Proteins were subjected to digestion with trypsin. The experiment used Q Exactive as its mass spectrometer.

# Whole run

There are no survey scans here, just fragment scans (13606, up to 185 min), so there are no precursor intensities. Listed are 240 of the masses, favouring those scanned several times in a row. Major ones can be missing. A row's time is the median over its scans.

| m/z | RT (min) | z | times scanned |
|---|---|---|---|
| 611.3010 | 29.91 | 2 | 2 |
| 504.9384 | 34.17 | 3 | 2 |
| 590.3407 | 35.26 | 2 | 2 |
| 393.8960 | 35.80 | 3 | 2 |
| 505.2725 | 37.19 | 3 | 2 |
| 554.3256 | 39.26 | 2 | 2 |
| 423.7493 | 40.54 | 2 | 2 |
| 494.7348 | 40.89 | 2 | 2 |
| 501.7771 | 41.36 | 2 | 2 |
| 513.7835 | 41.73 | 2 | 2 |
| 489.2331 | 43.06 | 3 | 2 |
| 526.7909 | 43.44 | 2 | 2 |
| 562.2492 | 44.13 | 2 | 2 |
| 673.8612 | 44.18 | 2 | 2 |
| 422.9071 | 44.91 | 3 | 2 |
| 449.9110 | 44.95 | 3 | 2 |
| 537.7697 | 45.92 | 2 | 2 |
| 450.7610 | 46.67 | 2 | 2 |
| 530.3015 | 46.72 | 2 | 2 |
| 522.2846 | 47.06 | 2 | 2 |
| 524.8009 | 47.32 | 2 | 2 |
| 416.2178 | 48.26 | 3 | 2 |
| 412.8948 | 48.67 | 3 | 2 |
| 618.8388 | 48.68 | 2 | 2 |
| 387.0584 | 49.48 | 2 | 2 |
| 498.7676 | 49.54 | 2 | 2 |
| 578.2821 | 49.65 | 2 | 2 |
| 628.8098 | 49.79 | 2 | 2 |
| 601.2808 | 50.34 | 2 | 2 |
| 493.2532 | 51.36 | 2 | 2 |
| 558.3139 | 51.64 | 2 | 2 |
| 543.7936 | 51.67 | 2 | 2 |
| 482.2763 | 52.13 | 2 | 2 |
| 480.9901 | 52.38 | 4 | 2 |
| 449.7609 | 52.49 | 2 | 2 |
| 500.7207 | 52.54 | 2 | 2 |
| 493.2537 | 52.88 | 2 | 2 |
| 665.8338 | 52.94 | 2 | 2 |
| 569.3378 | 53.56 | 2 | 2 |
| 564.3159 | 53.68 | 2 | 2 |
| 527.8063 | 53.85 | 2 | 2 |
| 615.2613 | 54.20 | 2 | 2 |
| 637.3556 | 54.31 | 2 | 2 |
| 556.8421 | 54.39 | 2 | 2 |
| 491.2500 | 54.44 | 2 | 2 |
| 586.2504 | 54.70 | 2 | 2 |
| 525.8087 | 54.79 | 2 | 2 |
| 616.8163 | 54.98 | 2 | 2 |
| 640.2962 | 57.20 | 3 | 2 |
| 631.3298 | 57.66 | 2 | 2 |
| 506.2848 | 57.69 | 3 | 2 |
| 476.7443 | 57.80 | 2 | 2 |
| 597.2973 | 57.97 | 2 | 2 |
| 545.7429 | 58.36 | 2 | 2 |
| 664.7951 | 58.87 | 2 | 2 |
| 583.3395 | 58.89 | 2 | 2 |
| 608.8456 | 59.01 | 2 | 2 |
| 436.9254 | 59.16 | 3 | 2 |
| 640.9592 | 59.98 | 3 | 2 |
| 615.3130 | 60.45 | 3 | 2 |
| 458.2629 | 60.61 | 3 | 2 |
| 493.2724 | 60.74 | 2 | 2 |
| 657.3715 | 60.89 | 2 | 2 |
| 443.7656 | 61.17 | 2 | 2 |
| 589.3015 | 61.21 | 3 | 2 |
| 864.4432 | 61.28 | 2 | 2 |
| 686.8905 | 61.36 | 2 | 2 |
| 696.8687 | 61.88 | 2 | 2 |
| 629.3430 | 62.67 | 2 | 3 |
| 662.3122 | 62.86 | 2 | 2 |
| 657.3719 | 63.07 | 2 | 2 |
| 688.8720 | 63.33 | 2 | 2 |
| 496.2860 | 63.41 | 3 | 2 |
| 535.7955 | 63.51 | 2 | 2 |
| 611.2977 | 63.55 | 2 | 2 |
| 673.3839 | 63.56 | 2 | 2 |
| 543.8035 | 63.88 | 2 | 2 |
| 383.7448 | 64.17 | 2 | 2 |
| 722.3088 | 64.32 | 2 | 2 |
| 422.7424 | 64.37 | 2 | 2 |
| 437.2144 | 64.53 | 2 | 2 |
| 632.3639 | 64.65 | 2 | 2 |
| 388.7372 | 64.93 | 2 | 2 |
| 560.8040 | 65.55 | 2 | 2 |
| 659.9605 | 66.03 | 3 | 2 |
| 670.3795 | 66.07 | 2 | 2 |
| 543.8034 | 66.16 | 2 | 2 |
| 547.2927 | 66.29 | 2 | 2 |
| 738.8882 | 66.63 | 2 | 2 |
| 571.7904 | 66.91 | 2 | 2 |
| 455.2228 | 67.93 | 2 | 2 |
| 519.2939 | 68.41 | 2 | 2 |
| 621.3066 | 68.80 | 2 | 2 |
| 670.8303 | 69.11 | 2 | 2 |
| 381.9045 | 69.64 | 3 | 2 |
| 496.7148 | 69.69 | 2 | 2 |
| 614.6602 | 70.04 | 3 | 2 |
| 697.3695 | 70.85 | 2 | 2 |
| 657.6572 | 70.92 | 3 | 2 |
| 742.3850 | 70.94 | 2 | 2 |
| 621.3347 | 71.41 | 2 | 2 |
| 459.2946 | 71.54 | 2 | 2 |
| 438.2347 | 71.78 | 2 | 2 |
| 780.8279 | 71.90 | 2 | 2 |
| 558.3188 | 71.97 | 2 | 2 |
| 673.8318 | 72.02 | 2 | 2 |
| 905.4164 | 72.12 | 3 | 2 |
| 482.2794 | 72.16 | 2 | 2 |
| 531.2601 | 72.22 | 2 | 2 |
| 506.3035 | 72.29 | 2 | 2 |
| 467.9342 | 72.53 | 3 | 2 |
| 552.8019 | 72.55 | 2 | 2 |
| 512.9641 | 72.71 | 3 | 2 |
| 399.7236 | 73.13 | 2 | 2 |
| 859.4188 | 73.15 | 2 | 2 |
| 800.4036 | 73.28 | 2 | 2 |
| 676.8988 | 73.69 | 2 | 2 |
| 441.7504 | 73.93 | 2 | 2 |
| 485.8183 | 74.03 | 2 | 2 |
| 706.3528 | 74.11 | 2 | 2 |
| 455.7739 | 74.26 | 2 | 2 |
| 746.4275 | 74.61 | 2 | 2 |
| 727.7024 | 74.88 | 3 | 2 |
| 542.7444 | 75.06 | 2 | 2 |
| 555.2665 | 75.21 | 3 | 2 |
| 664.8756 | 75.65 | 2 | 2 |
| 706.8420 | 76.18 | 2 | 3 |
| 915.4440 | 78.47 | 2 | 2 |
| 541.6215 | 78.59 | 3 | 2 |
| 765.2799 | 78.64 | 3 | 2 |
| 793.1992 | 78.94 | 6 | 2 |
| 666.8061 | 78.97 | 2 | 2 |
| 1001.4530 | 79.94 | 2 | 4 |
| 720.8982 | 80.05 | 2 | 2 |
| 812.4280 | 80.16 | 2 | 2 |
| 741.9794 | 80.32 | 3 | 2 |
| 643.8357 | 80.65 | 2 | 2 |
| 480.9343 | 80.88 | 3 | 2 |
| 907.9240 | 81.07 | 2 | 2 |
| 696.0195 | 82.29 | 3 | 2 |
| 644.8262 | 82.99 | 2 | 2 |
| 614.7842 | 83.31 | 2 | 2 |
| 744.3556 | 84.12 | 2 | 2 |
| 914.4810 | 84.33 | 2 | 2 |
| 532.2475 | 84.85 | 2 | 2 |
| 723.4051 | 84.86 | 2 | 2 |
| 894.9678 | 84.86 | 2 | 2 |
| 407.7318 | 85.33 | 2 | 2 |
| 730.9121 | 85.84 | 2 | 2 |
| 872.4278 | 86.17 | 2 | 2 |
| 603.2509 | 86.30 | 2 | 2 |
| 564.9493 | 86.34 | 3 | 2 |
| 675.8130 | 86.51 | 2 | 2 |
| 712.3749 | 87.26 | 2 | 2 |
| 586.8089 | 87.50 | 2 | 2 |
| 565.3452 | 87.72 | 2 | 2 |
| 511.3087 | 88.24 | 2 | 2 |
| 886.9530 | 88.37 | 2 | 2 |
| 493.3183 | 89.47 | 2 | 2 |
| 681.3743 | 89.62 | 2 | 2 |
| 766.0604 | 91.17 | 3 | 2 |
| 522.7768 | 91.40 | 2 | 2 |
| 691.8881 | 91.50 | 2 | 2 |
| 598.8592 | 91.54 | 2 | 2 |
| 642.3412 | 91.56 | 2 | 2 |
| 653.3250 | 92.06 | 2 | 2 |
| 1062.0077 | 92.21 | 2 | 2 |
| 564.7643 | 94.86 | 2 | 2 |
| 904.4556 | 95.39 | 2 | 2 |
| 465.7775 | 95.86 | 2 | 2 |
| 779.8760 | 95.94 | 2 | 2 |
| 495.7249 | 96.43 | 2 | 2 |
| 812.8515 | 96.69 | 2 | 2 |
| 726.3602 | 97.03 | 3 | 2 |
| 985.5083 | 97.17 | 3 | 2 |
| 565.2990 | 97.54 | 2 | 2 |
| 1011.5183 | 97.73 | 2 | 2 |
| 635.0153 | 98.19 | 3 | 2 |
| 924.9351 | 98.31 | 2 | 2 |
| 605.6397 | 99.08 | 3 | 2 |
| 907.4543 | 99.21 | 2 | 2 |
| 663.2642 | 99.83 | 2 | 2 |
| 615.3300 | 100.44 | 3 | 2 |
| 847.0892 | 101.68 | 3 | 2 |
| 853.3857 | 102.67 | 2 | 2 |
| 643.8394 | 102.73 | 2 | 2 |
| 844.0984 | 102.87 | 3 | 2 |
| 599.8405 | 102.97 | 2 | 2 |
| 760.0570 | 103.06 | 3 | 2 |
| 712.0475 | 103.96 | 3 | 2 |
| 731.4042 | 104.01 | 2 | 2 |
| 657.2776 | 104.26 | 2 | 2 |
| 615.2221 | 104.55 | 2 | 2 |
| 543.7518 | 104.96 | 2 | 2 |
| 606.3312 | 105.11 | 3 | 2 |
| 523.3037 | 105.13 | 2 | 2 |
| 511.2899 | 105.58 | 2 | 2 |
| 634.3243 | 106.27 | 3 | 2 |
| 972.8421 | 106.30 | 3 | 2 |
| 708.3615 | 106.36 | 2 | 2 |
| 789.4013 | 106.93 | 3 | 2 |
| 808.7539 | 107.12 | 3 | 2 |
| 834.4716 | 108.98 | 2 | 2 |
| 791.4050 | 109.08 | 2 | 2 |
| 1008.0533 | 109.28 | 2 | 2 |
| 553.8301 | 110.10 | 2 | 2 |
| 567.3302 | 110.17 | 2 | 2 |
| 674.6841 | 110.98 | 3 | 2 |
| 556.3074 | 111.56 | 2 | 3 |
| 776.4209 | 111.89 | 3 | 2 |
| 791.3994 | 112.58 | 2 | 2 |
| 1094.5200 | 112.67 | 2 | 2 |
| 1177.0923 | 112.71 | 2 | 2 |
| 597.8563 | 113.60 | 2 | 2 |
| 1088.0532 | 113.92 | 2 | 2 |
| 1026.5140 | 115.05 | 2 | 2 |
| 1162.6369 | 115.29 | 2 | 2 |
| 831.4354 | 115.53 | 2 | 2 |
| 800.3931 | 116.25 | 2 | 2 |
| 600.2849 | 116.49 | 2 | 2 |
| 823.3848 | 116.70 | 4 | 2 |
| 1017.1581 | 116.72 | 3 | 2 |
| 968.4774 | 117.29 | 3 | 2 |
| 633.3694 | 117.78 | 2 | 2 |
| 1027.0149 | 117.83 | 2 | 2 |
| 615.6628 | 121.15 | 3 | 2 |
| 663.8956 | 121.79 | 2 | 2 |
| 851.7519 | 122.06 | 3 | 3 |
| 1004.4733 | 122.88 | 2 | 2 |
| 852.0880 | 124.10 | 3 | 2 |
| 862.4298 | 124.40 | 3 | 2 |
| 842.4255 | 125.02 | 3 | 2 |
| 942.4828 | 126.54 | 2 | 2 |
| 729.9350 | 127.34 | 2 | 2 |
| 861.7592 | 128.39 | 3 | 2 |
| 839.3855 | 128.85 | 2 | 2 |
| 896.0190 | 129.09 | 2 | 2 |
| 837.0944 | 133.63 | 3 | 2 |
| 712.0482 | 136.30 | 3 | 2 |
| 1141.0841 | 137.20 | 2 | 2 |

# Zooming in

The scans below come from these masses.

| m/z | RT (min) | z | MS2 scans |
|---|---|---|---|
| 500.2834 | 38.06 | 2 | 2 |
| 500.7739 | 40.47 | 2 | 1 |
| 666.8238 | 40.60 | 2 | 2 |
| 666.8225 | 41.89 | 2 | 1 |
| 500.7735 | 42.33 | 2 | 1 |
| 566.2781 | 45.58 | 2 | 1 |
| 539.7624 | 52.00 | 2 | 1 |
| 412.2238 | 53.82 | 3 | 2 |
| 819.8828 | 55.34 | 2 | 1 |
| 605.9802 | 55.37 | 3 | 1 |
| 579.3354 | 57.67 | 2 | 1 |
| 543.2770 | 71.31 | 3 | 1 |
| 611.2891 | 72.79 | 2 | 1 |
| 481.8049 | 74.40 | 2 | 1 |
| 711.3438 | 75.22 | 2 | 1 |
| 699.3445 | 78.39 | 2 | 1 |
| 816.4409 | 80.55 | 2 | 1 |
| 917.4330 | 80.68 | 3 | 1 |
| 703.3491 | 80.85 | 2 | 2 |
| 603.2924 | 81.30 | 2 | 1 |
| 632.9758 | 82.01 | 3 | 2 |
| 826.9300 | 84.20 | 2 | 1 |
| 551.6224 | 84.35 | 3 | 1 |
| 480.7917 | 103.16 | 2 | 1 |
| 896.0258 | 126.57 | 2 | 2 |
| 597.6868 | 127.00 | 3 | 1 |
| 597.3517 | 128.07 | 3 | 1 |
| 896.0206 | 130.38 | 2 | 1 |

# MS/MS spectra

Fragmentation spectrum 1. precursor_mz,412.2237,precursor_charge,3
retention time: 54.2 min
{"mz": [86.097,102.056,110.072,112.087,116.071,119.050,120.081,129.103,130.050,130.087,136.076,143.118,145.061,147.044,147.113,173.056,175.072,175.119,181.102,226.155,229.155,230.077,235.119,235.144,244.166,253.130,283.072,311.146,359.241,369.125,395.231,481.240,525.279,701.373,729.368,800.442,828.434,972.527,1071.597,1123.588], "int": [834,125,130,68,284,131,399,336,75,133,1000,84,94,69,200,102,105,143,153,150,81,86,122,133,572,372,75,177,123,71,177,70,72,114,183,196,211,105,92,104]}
Peptide call: YVRPGN(deam)GFVPK (confidence 0.75); or something unlisted (confidence 0.25)
Fragment matches: 112.087 = imm. R-NH3, 120.081 = imm. F, 129.103 = y1-H2O, 130.087 = y1-NH3, 136.076 = imm. Y, 147.113 = y1, 226.155 = y2-H2O, 230.077 = internal GN(deam)G, 235.144 = a2, 244.166 = y2, 972.527 = y9, 1071.597 = y10

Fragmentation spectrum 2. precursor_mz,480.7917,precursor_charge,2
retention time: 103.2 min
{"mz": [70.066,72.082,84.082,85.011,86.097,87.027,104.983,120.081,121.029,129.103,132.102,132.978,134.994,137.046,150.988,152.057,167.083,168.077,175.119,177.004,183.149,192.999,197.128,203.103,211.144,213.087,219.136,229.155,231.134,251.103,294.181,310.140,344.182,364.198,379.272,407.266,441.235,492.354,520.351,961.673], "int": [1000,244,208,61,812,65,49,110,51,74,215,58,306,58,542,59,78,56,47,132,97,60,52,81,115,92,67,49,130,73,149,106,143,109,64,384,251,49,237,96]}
Peptide call: (ac)-VADILLFK (confidence 0.50); or something unlisted (confidence 0.50)
Fragment matches: 72.082 = imm. V, 84.082 = imm. K-NH3, 86.097 = imm. L/I, 120.081 = imm. F, 129.103 = y1-H2O, 294.181 = y2, 310.140 = b3-H2O, 407.266 = y3, 441.235 = b4, 520.351 = y4

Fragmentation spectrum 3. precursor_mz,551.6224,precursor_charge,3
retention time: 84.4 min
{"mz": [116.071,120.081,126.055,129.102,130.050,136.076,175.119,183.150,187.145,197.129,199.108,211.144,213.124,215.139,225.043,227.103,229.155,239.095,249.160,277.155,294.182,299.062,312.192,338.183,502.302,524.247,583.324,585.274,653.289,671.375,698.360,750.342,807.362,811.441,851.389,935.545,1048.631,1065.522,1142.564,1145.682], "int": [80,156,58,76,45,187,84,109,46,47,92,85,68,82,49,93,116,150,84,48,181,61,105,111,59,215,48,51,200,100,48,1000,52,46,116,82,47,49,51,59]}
Peptide call: IYTPLTITPEGEYR (confidence 0.99)
Fragment matches: 136.076 = imm. Y, 175.119 = y1, 183.150 = internal PL-CO, 187.145 = internal LT-CO, 197.129 = internal LT-H2O, 199.108 = internal TP, 211.144 = internal PL, 215.139 = internal LT, 227.103 = internal PE, 249.160 = a2, 277.155 = b2, 294.182 = internal TPL-H2O, 312.192 = internal TPL, 338.183 = y2, 524.247 = y4, 653.289 = y5, 671.375 = b6-H2O, 750.342 = y6, 851.389 = y7, 1065.522 = y9

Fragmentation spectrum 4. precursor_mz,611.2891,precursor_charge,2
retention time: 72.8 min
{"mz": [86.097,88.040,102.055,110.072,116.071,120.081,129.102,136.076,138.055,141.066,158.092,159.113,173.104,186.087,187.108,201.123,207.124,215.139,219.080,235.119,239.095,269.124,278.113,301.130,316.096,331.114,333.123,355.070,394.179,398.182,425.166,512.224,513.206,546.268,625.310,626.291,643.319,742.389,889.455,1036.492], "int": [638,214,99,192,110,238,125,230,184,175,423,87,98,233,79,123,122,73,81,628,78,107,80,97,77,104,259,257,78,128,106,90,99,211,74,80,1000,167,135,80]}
Peptide call: NAM(ox)FVPHYNL (confidence 0.99)
Fragment matches: 86.097 = imm. L/I, 110.072 = imm. H, 120.081 = imm. F, 136.076 = imm. Y, 158.092 = a2, 186.087 = b2, 207.124 = internal PH-CO, 219.080 = internal AM(ox), 235.119 = internal PH, 269.124 = b3-CH4SO, 278.113 = internal YN, 301.130 = internal HY, 316.096 = b3-NH3, 333.123 = b3, 394.179 = internal M(ox)FV, 398.182 = b7-H2O++, 512.224 = internal PHYN, 546.268 = y4, 626.291 = y5-NH3, 643.319 = y5, 742.389 = y6, 889.455 = y7, 1036.492 = y8

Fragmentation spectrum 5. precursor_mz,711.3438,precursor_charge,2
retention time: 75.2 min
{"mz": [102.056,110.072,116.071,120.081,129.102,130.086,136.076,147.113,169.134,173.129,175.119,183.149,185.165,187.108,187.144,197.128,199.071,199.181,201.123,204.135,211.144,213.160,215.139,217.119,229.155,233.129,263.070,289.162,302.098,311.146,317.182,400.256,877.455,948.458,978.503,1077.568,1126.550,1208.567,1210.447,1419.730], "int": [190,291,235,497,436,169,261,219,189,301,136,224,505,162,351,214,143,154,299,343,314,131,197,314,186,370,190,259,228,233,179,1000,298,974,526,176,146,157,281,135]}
Peptide call: M(ox)DTDSGLWVPVGK with an M+1 precursor (confidence 0.75); or something unlisted (confidence 0.25)
Fragment matches: 129.102 = y1-H2O, 130.086 = y1-NH3, 147.113 = y1, 187.108 = y2-NH3, 199.071 = b2-CH4SO, 204.135 = y2, 263.070 = b2, 400.256 = y4

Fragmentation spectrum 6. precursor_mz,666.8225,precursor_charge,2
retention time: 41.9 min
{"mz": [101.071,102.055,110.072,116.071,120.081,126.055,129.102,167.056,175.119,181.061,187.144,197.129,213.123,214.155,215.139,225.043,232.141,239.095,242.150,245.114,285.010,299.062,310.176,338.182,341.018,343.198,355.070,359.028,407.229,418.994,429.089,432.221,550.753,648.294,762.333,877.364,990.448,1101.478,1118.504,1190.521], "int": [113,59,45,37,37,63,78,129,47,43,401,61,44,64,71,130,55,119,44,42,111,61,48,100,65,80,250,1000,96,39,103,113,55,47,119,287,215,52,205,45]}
Peptide call: TIQIN(deam)NTDAEGR (confidence 0.95)
Fragment matches: 101.071 = imm. Q, 102.055 = imm. E, 175.119 = y1, 187.144 = a2, 197.129 = b2-H2O, 215.139 = b2, 232.141 = y2, 343.198 = b3, 432.221 = y4, 550.753 = y10-H2O++, 648.294 = y6, 762.333 = y7, 877.364 = y8, 990.448 = y9, 1101.478 = y10-NH3, 1118.504 = y10

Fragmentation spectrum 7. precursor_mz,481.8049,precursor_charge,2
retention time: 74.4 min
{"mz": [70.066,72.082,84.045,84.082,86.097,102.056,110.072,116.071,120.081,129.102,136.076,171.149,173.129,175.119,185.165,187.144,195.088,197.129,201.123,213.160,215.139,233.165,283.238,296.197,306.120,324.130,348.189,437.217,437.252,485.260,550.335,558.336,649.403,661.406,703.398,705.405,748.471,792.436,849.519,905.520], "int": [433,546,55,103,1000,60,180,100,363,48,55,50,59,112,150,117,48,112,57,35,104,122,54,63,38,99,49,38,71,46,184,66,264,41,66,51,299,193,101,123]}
Peptide call: LTVVIYVR (confidence 0.99)
Fragment matches: 72.082 = imm. V, 86.097 = imm. L/I, 136.076 = imm. Y, 173.129 = internal TV-CO, 175.119 = y1, 185.165 = internal VI-CO, 187.144 = a2, 197.129 = b2-H2O, 201.123 = internal TV, 213.160 = internal VI, 215.139 = b2, 296.197 = b3-H2O, 437.252 = y3, 550.335 = y4, 649.403 = y5, 748.471 = y6, 849.519 = y7

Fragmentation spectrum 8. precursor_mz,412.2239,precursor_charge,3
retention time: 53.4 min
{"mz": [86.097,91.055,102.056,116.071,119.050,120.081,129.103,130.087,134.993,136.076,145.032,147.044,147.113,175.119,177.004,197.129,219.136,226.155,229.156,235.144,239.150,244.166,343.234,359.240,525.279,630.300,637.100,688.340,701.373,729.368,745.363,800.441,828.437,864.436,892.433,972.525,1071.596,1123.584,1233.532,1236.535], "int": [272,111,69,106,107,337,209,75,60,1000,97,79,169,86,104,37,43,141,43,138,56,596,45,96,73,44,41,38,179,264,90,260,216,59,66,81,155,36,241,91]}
Peptide call: YVRPGN(deam)GFVPK (confidence 0.95)
Fragment matches: 120.081 = imm. F, 129.103 = y1-H2O, 130.087 = y1-NH3, 136.076 = imm. Y, 147.113 = y1, 197.129 = internal VP, 226.155 = y2-H2O, 235.144 = a2, 244.166 = y2, 343.234 = y3, 688.340 = b6, 745.363 = b7, 864.436 = a8, 892.433 = b8, 972.525 = y9, 1071.596 = y10

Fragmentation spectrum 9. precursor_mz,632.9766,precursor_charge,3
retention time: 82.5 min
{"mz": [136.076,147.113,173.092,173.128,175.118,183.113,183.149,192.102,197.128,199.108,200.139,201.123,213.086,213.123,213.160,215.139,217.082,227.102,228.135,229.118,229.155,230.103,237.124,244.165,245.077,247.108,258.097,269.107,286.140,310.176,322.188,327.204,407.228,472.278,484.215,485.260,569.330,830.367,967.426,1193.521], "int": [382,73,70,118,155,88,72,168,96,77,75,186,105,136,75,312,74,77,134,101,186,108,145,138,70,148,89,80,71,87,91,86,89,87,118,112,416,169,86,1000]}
Peptide call: YTVLNLPEHSEYEFR (confidence 0.90)
Fragment matches: 136.076 = imm. Y, 175.118 = y1, 237.124 = a2, 247.108 = b2-H2O, 322.188 = y2, 327.204 = internal VLN, 484.215 = y7++, 830.367 = y6, 967.426 = y7, 1193.521 = y9

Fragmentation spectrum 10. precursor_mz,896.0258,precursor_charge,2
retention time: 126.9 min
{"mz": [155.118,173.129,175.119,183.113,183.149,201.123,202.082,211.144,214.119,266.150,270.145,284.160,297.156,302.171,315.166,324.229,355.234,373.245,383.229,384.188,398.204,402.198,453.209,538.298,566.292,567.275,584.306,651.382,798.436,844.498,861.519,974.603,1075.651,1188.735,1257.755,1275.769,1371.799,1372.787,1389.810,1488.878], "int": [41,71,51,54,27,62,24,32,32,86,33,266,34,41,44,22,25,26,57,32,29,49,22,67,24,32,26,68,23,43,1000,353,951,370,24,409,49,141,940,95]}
Peptide call: ISTVNSLTLPILSYLR with an M+1 precursor (confidence 0.99)
Fragment matches: 173.129 = a2, 175.119 = y1, 183.113 = b2-H2O, 183.149 = internal LP-CO, 201.123 = b2, 202.082 = internal NS, 211.144 = internal LP, 214.119 = internal VN, 284.160 = b3-H2O, 297.156 = internal TVN-H2O, 302.171 = b3, 315.166 = internal TVN, 324.229 = internal LPI, 383.229 = b4-H2O, 402.198 = internal STVN, 538.298 = y4, 584.306 = b6-H2O, 651.382 = y5, 798.436 = b8-H2O, 844.498 = y7-NH3, 861.519 = y7, 974.603 = y8, 1075.651 = y9, 1188.735 = y10, 1257.755 = y11-H2O, 1275.769 = y11, 1371.799 = y12-H2O, 1372.787 = y12-NH3, 1389.810 = y12, 1488.878 = y13

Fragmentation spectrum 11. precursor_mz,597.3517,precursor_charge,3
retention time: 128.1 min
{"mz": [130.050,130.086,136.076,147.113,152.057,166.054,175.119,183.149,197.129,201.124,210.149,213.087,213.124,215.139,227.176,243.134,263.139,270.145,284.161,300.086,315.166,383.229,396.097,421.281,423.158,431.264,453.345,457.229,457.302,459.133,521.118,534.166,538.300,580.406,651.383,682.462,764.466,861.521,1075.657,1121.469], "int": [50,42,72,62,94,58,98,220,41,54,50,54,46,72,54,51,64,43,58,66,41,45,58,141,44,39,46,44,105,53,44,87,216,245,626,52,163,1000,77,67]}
Peptide call: ISTVNSLTLPILSYLR (confidence 0.90)
Fragment matches: 136.076 = imm. Y, 175.119 = y1, 197.129 = internal LT-H2O, 201.124 = b2, 215.139 = internal LT, 227.176 = internal IL, 284.161 = b3-H2O, 315.166 = internal TVN, 383.229 = b4-H2O, 431.264 = y7++, 538.300 = y4, 651.383 = y5, 764.466 = y6, 861.521 = y7, 1075.657 = y9

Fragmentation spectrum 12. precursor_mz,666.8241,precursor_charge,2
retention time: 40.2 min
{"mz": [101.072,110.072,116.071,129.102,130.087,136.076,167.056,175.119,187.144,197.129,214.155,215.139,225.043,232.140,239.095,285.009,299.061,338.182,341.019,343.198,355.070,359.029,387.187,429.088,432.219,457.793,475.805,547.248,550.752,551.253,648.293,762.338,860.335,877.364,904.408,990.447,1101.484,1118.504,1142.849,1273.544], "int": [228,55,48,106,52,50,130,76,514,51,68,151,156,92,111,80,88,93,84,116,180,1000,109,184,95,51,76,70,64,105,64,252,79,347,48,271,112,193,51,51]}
The same precursor as scan 6, but 2 min earlier. Recurring here: that scan's y1, y2, y4, y6, y7, y8, y9 and y10.
Peptide call: TIQIN(deam)NTDAEGR (confidence 0.98)
Fragment matches: 101.072 = imm. Q, 175.119 = y1, 187.144 = a2, 197.129 = b2-H2O, 215.139 = b2, 232.140 = y2, 343.198 = b3, 432.219 = y4, 547.248 = y5, 550.752 = y10-H2O++, 648.293 = y6, 762.338 = y7, 860.335 = y8-NH3, 877.364 = y8, 990.447 = y9, 1101.484 = y10-NH3, 1118.504 = y10

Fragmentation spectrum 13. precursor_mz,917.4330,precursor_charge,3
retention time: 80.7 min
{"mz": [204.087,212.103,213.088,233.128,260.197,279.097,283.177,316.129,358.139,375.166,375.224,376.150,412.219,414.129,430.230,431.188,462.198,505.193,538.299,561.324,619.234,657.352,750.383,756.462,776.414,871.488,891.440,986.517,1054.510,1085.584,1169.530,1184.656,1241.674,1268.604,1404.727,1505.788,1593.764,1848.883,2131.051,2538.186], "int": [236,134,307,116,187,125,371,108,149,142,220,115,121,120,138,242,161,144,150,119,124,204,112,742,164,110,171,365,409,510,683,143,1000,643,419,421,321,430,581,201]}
Peptide call: NPYDEPGKPGTPDIVDYDNTSVDLK with an M+1 precursor (confidence 0.99)
Fragment matches: 212.103 = b2, 213.088 = internal PD, 260.197 = y2, 279.097 = internal YD, 283.177 = internal PGK, 358.139 = b3-NH3, 375.166 = b3, 375.224 = y3, 376.150 = internal PYD, 412.219 = internal EPGK, 505.193 = internal PYDE, 538.299 = internal PGKPGT, 561.324 = y5, 619.234 = b5, 776.414 = y7, 891.440 = y8, 1054.510 = y9, 1169.530 = y10, 1268.604 = y11, 1593.764 = y14, 1848.883 = y17, 2131.051 = y20, 2538.186 = y23

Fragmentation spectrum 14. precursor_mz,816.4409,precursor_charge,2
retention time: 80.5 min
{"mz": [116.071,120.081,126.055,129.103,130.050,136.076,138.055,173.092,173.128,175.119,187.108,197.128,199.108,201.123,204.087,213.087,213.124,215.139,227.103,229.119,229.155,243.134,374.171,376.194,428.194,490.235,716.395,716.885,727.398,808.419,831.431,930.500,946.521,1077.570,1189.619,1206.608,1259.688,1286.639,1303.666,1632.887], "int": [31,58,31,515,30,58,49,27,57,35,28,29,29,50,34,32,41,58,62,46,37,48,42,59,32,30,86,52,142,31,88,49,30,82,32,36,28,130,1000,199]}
Peptide call: SLKPEFVDIINSRN (confidence 0.99)
Fragment matches: 120.081 = imm. F, 173.128 = a2, 199.108 = internal PE-CO, 201.123 = b2, 227.103 = internal PE, 229.119 = internal DI, 374.171 = internal PEF, 376.194 = y3, 490.235 = y4, 831.431 = y7, 930.500 = y8, 1077.570 = y9, 1206.608 = y10, 1286.639 = y11-NH3, 1303.666 = y11

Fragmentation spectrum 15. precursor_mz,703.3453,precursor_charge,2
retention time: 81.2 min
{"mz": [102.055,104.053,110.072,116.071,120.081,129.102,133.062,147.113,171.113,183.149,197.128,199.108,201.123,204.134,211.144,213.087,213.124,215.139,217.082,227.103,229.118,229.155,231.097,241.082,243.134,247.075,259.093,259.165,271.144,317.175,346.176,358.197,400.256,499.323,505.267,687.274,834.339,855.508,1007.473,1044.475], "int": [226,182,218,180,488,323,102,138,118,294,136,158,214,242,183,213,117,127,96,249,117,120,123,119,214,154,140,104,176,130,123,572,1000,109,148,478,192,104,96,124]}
Peptide call: MDTDSGLWVPVGK with an M+1 precursor (confidence 0.99)
Fragment matches: 104.053 = imm. M, 129.102 = y1-H2O, 147.113 = y1, 204.134 = y2, 247.075 = b2, 400.256 = y4, 499.323 = y5, 855.508 = y8

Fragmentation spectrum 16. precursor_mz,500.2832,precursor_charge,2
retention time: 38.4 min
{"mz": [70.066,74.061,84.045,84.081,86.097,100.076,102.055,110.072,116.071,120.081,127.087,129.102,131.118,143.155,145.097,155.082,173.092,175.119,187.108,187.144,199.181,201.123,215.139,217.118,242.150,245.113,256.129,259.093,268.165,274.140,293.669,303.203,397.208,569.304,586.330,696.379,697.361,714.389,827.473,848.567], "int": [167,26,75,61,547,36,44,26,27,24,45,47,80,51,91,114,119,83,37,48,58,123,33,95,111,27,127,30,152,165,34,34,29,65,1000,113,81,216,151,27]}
Peptide call: ATLQPNSLR (confidence 0.99)
Fragment matches: 70.066 = imm. P, 74.061 = imm. T, 84.045 = imm. Q-NH3, 86.097 = imm. L/I, 145.097 = a2, 155.082 = b2-H2O, 173.092 = b2, 175.119 = y1, 187.144 = internal TL-CO, 201.123 = internal SL, 215.139 = internal TL, 242.150 = internal LQ, 268.165 = b3-H2O, 293.669 = y5++, 397.208 = b4-NH3, 569.304 = y5-NH3, 586.330 = y5, 696.379 = y6-H2O, 697.361 = y6-NH3, 714.389 = y6, 827.473 = y7

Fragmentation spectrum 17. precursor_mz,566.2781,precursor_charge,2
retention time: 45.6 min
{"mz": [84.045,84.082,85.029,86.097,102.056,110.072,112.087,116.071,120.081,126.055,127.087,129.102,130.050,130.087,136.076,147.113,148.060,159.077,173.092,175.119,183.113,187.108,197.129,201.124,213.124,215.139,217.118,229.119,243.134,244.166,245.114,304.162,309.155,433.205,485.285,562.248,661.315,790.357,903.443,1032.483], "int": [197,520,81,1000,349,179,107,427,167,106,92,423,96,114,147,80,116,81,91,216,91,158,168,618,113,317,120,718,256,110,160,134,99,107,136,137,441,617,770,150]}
Peptide call: VEIEVEEER (confidence 0.99)
Fragment matches: 84.045 = imm. E-H2O, 86.097 = imm. L/I, 102.056 = imm. E, 112.087 = imm. R-NH3, 175.119 = y1, 201.124 = a2, 215.139 = internal EI-CO, 229.119 = b2, 243.134 = internal EI, 304.162 = y2, 433.205 = y3, 562.248 = y4, 661.315 = y5, 790.357 = y6, 903.443 = y7, 1032.483 = y8

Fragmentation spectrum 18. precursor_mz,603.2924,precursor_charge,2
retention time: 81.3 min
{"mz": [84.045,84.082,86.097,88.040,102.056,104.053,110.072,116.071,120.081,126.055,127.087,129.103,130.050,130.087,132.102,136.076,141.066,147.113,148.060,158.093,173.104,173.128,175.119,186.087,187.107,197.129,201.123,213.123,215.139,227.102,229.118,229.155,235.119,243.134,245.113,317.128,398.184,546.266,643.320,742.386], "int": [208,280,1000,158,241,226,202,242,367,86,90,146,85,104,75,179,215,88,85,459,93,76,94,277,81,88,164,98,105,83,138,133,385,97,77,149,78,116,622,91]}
Against scan 4, this peptide measures about 15.99 Da lighter. Recurring here: scan 4's b2, y4, y5 and y6. Shifted by that mass: that scan's b3 to 317.128.
Peptide call: NAMFVPHYNL (confidence 0.99)
Fragment matches: 86.097 = imm. L/I, 104.053 = imm. M, 110.072 = imm. H, 120.081 = imm. F, 132.102 = y1, 136.076 = imm. Y, 158.093 = a2, 186.087 = b2, 197.129 = internal VP, 229.118 = y2-NH3, 235.119 = internal PH, 317.128 = b3, 398.184 = internal PHY, 546.266 = y4, 643.320 = y5, 742.386 = y6

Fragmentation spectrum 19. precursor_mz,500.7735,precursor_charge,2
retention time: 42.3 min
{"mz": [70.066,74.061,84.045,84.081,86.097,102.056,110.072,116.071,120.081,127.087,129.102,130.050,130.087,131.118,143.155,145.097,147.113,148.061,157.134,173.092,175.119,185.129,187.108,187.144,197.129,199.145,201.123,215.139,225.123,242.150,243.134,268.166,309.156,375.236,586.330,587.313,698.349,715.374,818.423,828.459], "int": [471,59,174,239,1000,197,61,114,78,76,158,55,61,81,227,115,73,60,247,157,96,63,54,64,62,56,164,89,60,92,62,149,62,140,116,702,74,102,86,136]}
Against scan 16, the neutral mass is about 0.98 Da heavier. Recurring here: that scan's b2 and y1. Moved by the same mass: that scan's y5 to 587.313, y6 to 715.374, y7 to 828.459.
Peptide call: ATLQPN(deam)SLR (confidence 0.98)
Fragment matches: 70.066 = imm. P, 74.061 = imm. T, 84.045 = imm. Q-NH3, 86.097 = imm. L/I, 145.097 = a2, 173.092 = b2, 175.119 = y1, 187.144 = internal TL-CO, 197.129 = internal TL-H2O, 201.123 = internal SL, 215.139 = internal TL, 242.150 = internal LQ, 268.166 = b3-H2O, 375.236 = y3, 587.313 = y5, 698.349 = y6-NH3, 715.374 = y6, 828.459 = y7

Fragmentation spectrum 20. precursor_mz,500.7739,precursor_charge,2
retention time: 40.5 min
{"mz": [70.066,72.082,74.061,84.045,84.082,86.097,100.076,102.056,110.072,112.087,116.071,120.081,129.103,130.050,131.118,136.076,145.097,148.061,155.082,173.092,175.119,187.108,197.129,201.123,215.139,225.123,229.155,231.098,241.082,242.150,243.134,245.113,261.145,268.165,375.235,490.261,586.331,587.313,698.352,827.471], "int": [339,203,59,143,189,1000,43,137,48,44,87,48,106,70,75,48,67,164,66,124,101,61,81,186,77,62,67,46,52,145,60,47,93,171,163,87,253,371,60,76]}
Same precursor as scan 19, but 2 min earlier. Recurring here: scan 19's b2, y1, y3 and y5.
Peptide call: ATLQPN(deam)SLR (confidence 0.99)
Fragment matches: 70.066 = imm. P, 74.061 = imm. T, 84.045 = imm. Q-NH3, 86.097 = imm. L/I, 112.087 = imm. R-NH3, 145.097 = a2, 155.082 = b2-H2O, 173.092 = b2, 175.119 = y1, 197.129 = internal TL-H2O, 201.123 = internal SL, 215.139 = internal TL, 242.150 = internal LQ, 268.165 = b3-H2O, 375.235 = y3, 490.261 = y4, 587.313 = y5, 698.352 = y6-NH3

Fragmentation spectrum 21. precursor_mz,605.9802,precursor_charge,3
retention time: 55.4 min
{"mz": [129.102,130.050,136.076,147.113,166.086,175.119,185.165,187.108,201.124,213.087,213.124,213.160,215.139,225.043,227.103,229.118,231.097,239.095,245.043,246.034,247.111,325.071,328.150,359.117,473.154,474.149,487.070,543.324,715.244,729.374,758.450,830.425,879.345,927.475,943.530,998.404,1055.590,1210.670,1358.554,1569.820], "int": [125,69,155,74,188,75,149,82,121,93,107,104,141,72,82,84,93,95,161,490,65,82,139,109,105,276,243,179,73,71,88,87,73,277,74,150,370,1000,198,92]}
Peptide call: VM(ox)LGETNPAESKPGTIR (confidence 0.90)
Fragment matches: 175.119 = y1, 247.111 = b2, 543.324 = y5, 758.450 = y7, 1055.590 = y10, 1569.820 = y15

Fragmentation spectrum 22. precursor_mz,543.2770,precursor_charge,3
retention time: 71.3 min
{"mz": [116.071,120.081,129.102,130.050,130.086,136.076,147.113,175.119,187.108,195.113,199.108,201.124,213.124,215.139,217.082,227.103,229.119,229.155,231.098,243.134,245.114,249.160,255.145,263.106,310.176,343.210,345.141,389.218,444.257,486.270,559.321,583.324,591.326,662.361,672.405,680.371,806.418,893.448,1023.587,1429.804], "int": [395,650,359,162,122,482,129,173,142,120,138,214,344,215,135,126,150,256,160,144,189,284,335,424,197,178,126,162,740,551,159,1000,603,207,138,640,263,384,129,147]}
Peptide call: LYSEQLSGSAFTAPR with an M+1 precursor (confidence 0.98)
Fragment matches: 120.081 = imm. F, 136.076 = imm. Y, 175.119 = y1, 249.160 = a2, 255.145 = y2-NH3, 343.210 = y3, 345.141 = internal SEQ, 444.257 = y4, 591.326 = y5, 662.361 = y6, 806.418 = y8, 893.448 = y9

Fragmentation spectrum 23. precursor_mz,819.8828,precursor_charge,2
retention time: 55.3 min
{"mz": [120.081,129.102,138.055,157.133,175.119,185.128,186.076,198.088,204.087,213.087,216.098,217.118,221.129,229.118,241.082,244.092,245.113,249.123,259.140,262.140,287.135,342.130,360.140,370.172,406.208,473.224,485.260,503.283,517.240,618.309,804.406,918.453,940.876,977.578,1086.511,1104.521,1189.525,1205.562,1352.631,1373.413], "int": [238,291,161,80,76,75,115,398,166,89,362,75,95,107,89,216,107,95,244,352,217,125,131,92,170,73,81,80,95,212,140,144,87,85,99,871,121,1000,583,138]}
Peptide call: ASGAFTGENSVDQIKD (confidence 0.99)
Fragment matches: 120.081 = imm. F, 198.088 = b3-H2O, 216.098 = b3, 221.129 = internal FT-CO, 244.092 = internal EN, 245.113 = y2-NH3, 249.123 = internal FT, 259.140 = a4, 262.140 = y2, 287.135 = b4, 503.283 = y4, 517.240 = b6-H2O, 618.309 = y5, 804.406 = y7, 918.453 = y8, 1086.511 = y10-H2O, 1104.521 = y10, 1205.562 = y11, 1352.631 = y12

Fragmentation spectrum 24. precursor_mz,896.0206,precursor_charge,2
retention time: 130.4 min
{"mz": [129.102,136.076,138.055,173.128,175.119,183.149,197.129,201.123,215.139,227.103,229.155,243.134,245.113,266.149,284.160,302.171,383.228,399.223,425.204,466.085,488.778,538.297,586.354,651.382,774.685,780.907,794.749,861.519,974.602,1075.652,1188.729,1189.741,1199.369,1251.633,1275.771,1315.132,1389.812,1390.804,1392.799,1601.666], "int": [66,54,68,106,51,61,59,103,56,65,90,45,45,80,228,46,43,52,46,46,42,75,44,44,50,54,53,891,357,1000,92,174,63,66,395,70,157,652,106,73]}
Peptide call: ISTVNSLTLPILSYLR with an M+1 precursor (confidence 0.50); or ISTVN(deam)SLTLPILSYLR (confidence 0.40)
Fragment matches for the leading candidate: 136.076 = imm. Y, 173.128 = a2, 175.119 = y1, 197.129 = internal LT-H2O, 201.123 = b2, 215.139 = internal LT, 284.160 = b3-H2O, 302.171 = b3, 383.228 = b4-H2O, 538.297 = y4, 586.354 = y10-NH3++, 651.382 = y5, 861.519 = y7, 974.602 = y8, 1075.652 = y9, 1188.729 = y10, 1189.741 = y10 isotope, 1275.771 = y11, 1389.812 = y12, 1390.804 = y12 isotope

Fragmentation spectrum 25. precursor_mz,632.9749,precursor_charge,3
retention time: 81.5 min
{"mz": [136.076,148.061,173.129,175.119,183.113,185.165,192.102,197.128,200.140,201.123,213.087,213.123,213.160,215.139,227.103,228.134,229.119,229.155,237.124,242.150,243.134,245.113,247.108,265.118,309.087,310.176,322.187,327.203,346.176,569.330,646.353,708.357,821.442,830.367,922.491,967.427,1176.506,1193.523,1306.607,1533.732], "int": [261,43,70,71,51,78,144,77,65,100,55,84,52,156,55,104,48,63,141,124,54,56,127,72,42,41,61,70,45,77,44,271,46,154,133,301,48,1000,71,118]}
The same precursor as scan 9. The peaks in common include that scan's y1, y2, y6, y7 and y9.
Peptide call: YTVLNLPEHSEYEFR (confidence 0.99)
Fragment matches: 136.076 = imm. Y, 173.129 = internal TV-CO, 175.119 = y1, 183.113 = internal TV-H2O, 185.165 = internal VL-CO, 200.140 = internal LN-CO, 201.123 = internal TV, 213.160 = internal VL, 227.103 = internal PE, 228.134 = internal LN, 237.124 = a2, 247.108 = b2-H2O, 265.118 = b2, 322.187 = y2, 327.203 = internal VLN, 346.176 = b3-H2O, 830.367 = y6, 967.427 = y7, 1176.506 = y9-NH3, 1193.523 = y9, 1306.607 = y10, 1533.732 = y12

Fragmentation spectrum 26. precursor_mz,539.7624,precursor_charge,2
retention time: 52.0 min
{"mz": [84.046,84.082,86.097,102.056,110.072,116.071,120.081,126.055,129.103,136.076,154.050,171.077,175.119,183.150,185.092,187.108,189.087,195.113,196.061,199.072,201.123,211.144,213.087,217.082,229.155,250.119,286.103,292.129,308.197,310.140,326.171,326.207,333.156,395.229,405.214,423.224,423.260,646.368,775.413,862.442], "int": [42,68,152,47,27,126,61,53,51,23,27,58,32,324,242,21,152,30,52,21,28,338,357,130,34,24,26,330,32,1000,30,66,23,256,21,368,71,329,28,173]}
Peptide call: SESEPFNLR (confidence 0.99)
Fragment matches: 84.046 = imm. E-H2O, 86.097 = imm. L/I, 102.056 = imm. E, 120.081 = imm. F, 175.119 = y1, 189.087 = a2, 199.072 = b2-H2O, 217.082 = b2, 286.103 = b3-H2O, 646.368 = y5, 775.413 = y6, 862.442 = y7

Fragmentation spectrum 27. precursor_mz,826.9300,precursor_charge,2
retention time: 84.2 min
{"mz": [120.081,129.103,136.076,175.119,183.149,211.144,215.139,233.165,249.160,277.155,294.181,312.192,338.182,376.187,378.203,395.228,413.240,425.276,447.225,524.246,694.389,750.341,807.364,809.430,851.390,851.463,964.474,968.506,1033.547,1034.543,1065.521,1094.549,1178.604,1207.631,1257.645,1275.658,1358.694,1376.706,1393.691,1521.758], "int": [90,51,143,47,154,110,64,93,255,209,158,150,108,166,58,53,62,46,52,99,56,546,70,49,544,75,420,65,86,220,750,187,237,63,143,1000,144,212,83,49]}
The same neutral mass as scan 3, at another charge and at about the same time. The peaks in common include scan 3's b2, y1, y2, y4, y6, y7 and y9.
Peptide call: IYTPLTITPEGEYR (confidence 0.99)
Fragment matches: 136.076 = imm. Y, 175.119 = y1, 183.149 = internal PL-CO, 211.144 = internal PL, 215.139 = internal LT, 249.160 = a2, 277.155 = b2, 294.181 = internal TPL-H2O, 312.192 = internal TPL, 338.182 = y2, 378.203 = b3, 413.240 = internal TPLT, 425.276 = internal PLTI, 524.246 = y4, 750.341 = y6, 851.390 = y7, 964.474 = y8, 1065.521 = y9, 1178.604 = y10, 1257.645 = y11-H2O, 1275.658 = y11, 1358.694 = y12-H2O, 1376.706 = y12, 1521.758 = y13-H2O

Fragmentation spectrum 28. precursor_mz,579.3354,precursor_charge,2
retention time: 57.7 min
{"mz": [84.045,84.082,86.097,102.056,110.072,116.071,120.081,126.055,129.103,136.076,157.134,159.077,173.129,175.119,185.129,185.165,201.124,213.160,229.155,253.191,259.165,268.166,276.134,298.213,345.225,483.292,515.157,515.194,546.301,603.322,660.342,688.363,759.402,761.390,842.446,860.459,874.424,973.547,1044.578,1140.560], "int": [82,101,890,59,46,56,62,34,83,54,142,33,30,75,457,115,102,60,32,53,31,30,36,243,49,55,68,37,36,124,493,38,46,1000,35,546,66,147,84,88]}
Peptide call: IAIVTGGGSGIGR (confidence 0.99)
Fragment matches: 86.097 = imm. L/I, 157.134 = a2, 159.077 = internal TG, 173.129 = internal VT-CO, 175.119 = y1, 185.129 = b2, 185.165 = internal IV-CO, 201.124 = internal VT, 213.160 = internal IV, 298.213 = b3, 345.225 = y3, 546.301 = y6, 603.322 = y7, 660.342 = y8, 761.390 = y9, 842.446 = y10-H2O, 860.459 = y10, 973.547 = y11, 1044.578 = y12

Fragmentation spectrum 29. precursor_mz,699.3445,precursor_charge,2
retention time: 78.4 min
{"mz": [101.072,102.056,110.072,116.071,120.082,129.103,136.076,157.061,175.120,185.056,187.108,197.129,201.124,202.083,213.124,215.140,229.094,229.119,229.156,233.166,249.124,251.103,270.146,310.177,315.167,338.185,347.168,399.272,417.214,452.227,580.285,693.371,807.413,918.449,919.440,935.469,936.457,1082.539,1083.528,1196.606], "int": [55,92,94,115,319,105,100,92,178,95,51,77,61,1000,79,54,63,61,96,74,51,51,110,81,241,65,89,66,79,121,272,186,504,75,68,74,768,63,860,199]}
Peptide call: SNLFENLQNYR (confidence 0.99)
Fragment matches: 101.072 = imm. Q, 102.056 = imm. E, 120.082 = imm. F, 136.076 = imm. Y, 175.120 = y1, 185.056 = b2-NH3, 202.083 = b2, 315.167 = b3, 338.185 = y2, 452.227 = y3, 580.285 = y4, 693.371 = y5, 807.413 = y6, 918.449 = y7-H2O, 936.457 = y7, 1083.528 = y8, 1196.606 = y9

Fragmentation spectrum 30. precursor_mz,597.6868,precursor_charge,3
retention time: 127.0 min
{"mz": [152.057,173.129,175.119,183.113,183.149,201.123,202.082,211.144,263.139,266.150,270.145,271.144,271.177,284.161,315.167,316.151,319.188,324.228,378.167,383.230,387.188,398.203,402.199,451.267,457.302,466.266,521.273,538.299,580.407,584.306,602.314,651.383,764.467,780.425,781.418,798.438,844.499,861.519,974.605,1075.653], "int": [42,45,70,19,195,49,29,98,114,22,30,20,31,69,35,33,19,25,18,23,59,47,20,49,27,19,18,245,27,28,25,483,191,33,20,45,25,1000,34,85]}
Peptide call: ISTVNSLTLPILSYLR with an M+1 precursor (confidence 0.99)
Fragment matches: 173.129 = a2, 175.119 = y1, 183.113 = b2-H2O, 183.149 = internal LP-CO, 201.123 = b2, 202.082 = internal NS, 211.144 = internal LP, 271.177 = y2-NH3, 284.161 = b3-H2O, 315.167 = internal TVN, 324.228 = internal LPI, 383.230 = b4-H2O, 402.199 = internal STVN, 451.267 = y3, 521.273 = y4-NH3, 538.299 = y4, 584.306 = b6-H2O, 602.314 = b6, 651.383 = y5, 764.467 = y6, 798.438 = b8-H2O, 844.499 = y7-NH3, 861.519 = y7, 974.605 = y8, 1075.653 = y9

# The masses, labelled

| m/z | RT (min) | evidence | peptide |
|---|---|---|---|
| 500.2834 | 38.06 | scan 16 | ATLQPNSLR |
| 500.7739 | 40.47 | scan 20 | ATLQPN(deam)SLR |
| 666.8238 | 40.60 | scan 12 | TIQIN(deam)NTDAEGR |
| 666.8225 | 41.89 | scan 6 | TIQIN(deam)NTDAEGR |
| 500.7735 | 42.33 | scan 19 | ATLQPN(deam)SLR |
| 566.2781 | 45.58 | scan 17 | VEIEVEEER |
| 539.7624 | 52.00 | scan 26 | SESEPFNLR |
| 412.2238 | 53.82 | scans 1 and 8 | YVRPGN(deam)GFVPK |
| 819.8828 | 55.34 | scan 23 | ASGAFTGENSVDQIKD |
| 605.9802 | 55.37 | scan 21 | VM(ox)LGETNPAESKPGTIR |
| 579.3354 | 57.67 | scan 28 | IAIVTGGGSGIGR |
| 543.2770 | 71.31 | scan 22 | LYSEQLSGSAFTAPR with an M+1 precursor |
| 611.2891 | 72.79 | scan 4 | NAM(ox)FVPHYNL |
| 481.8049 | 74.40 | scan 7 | LTVVIYVR |
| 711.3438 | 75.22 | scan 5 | M(ox)DTDSGLWVPVGK with an M+1 precursor (uncertain) |
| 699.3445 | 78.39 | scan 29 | SNLFENLQNYR |
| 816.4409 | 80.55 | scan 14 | SLKPEFVDIINSRN |
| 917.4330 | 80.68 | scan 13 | NPYDEPGKPGTPDIVDYDNTSVDLK with an M+1 precursor |
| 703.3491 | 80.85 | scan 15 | MDTDSGLWVPVGK with an M+1 precursor |
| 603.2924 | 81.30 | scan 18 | NAMFVPHYNL |
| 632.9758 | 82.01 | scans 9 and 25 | YTVLNLPEHSEYEFR |
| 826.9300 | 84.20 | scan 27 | IYTPLTITPEGEYR |
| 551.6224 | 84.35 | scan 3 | IYTPLTITPEGEYR |
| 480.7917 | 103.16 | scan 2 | (ac)-VADILLFK (only a guess) |
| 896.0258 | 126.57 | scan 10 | ISTVNSLTLPILSYLR with an M+1 precursor |
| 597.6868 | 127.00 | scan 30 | ISTVNSLTLPILSYLR with an M+1 precursor |
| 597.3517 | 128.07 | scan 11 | ISTVNSLTLPILSYLR |
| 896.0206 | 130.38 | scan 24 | ISTVNSLTLPILSYLR with an M+1 precursor (uncertain) |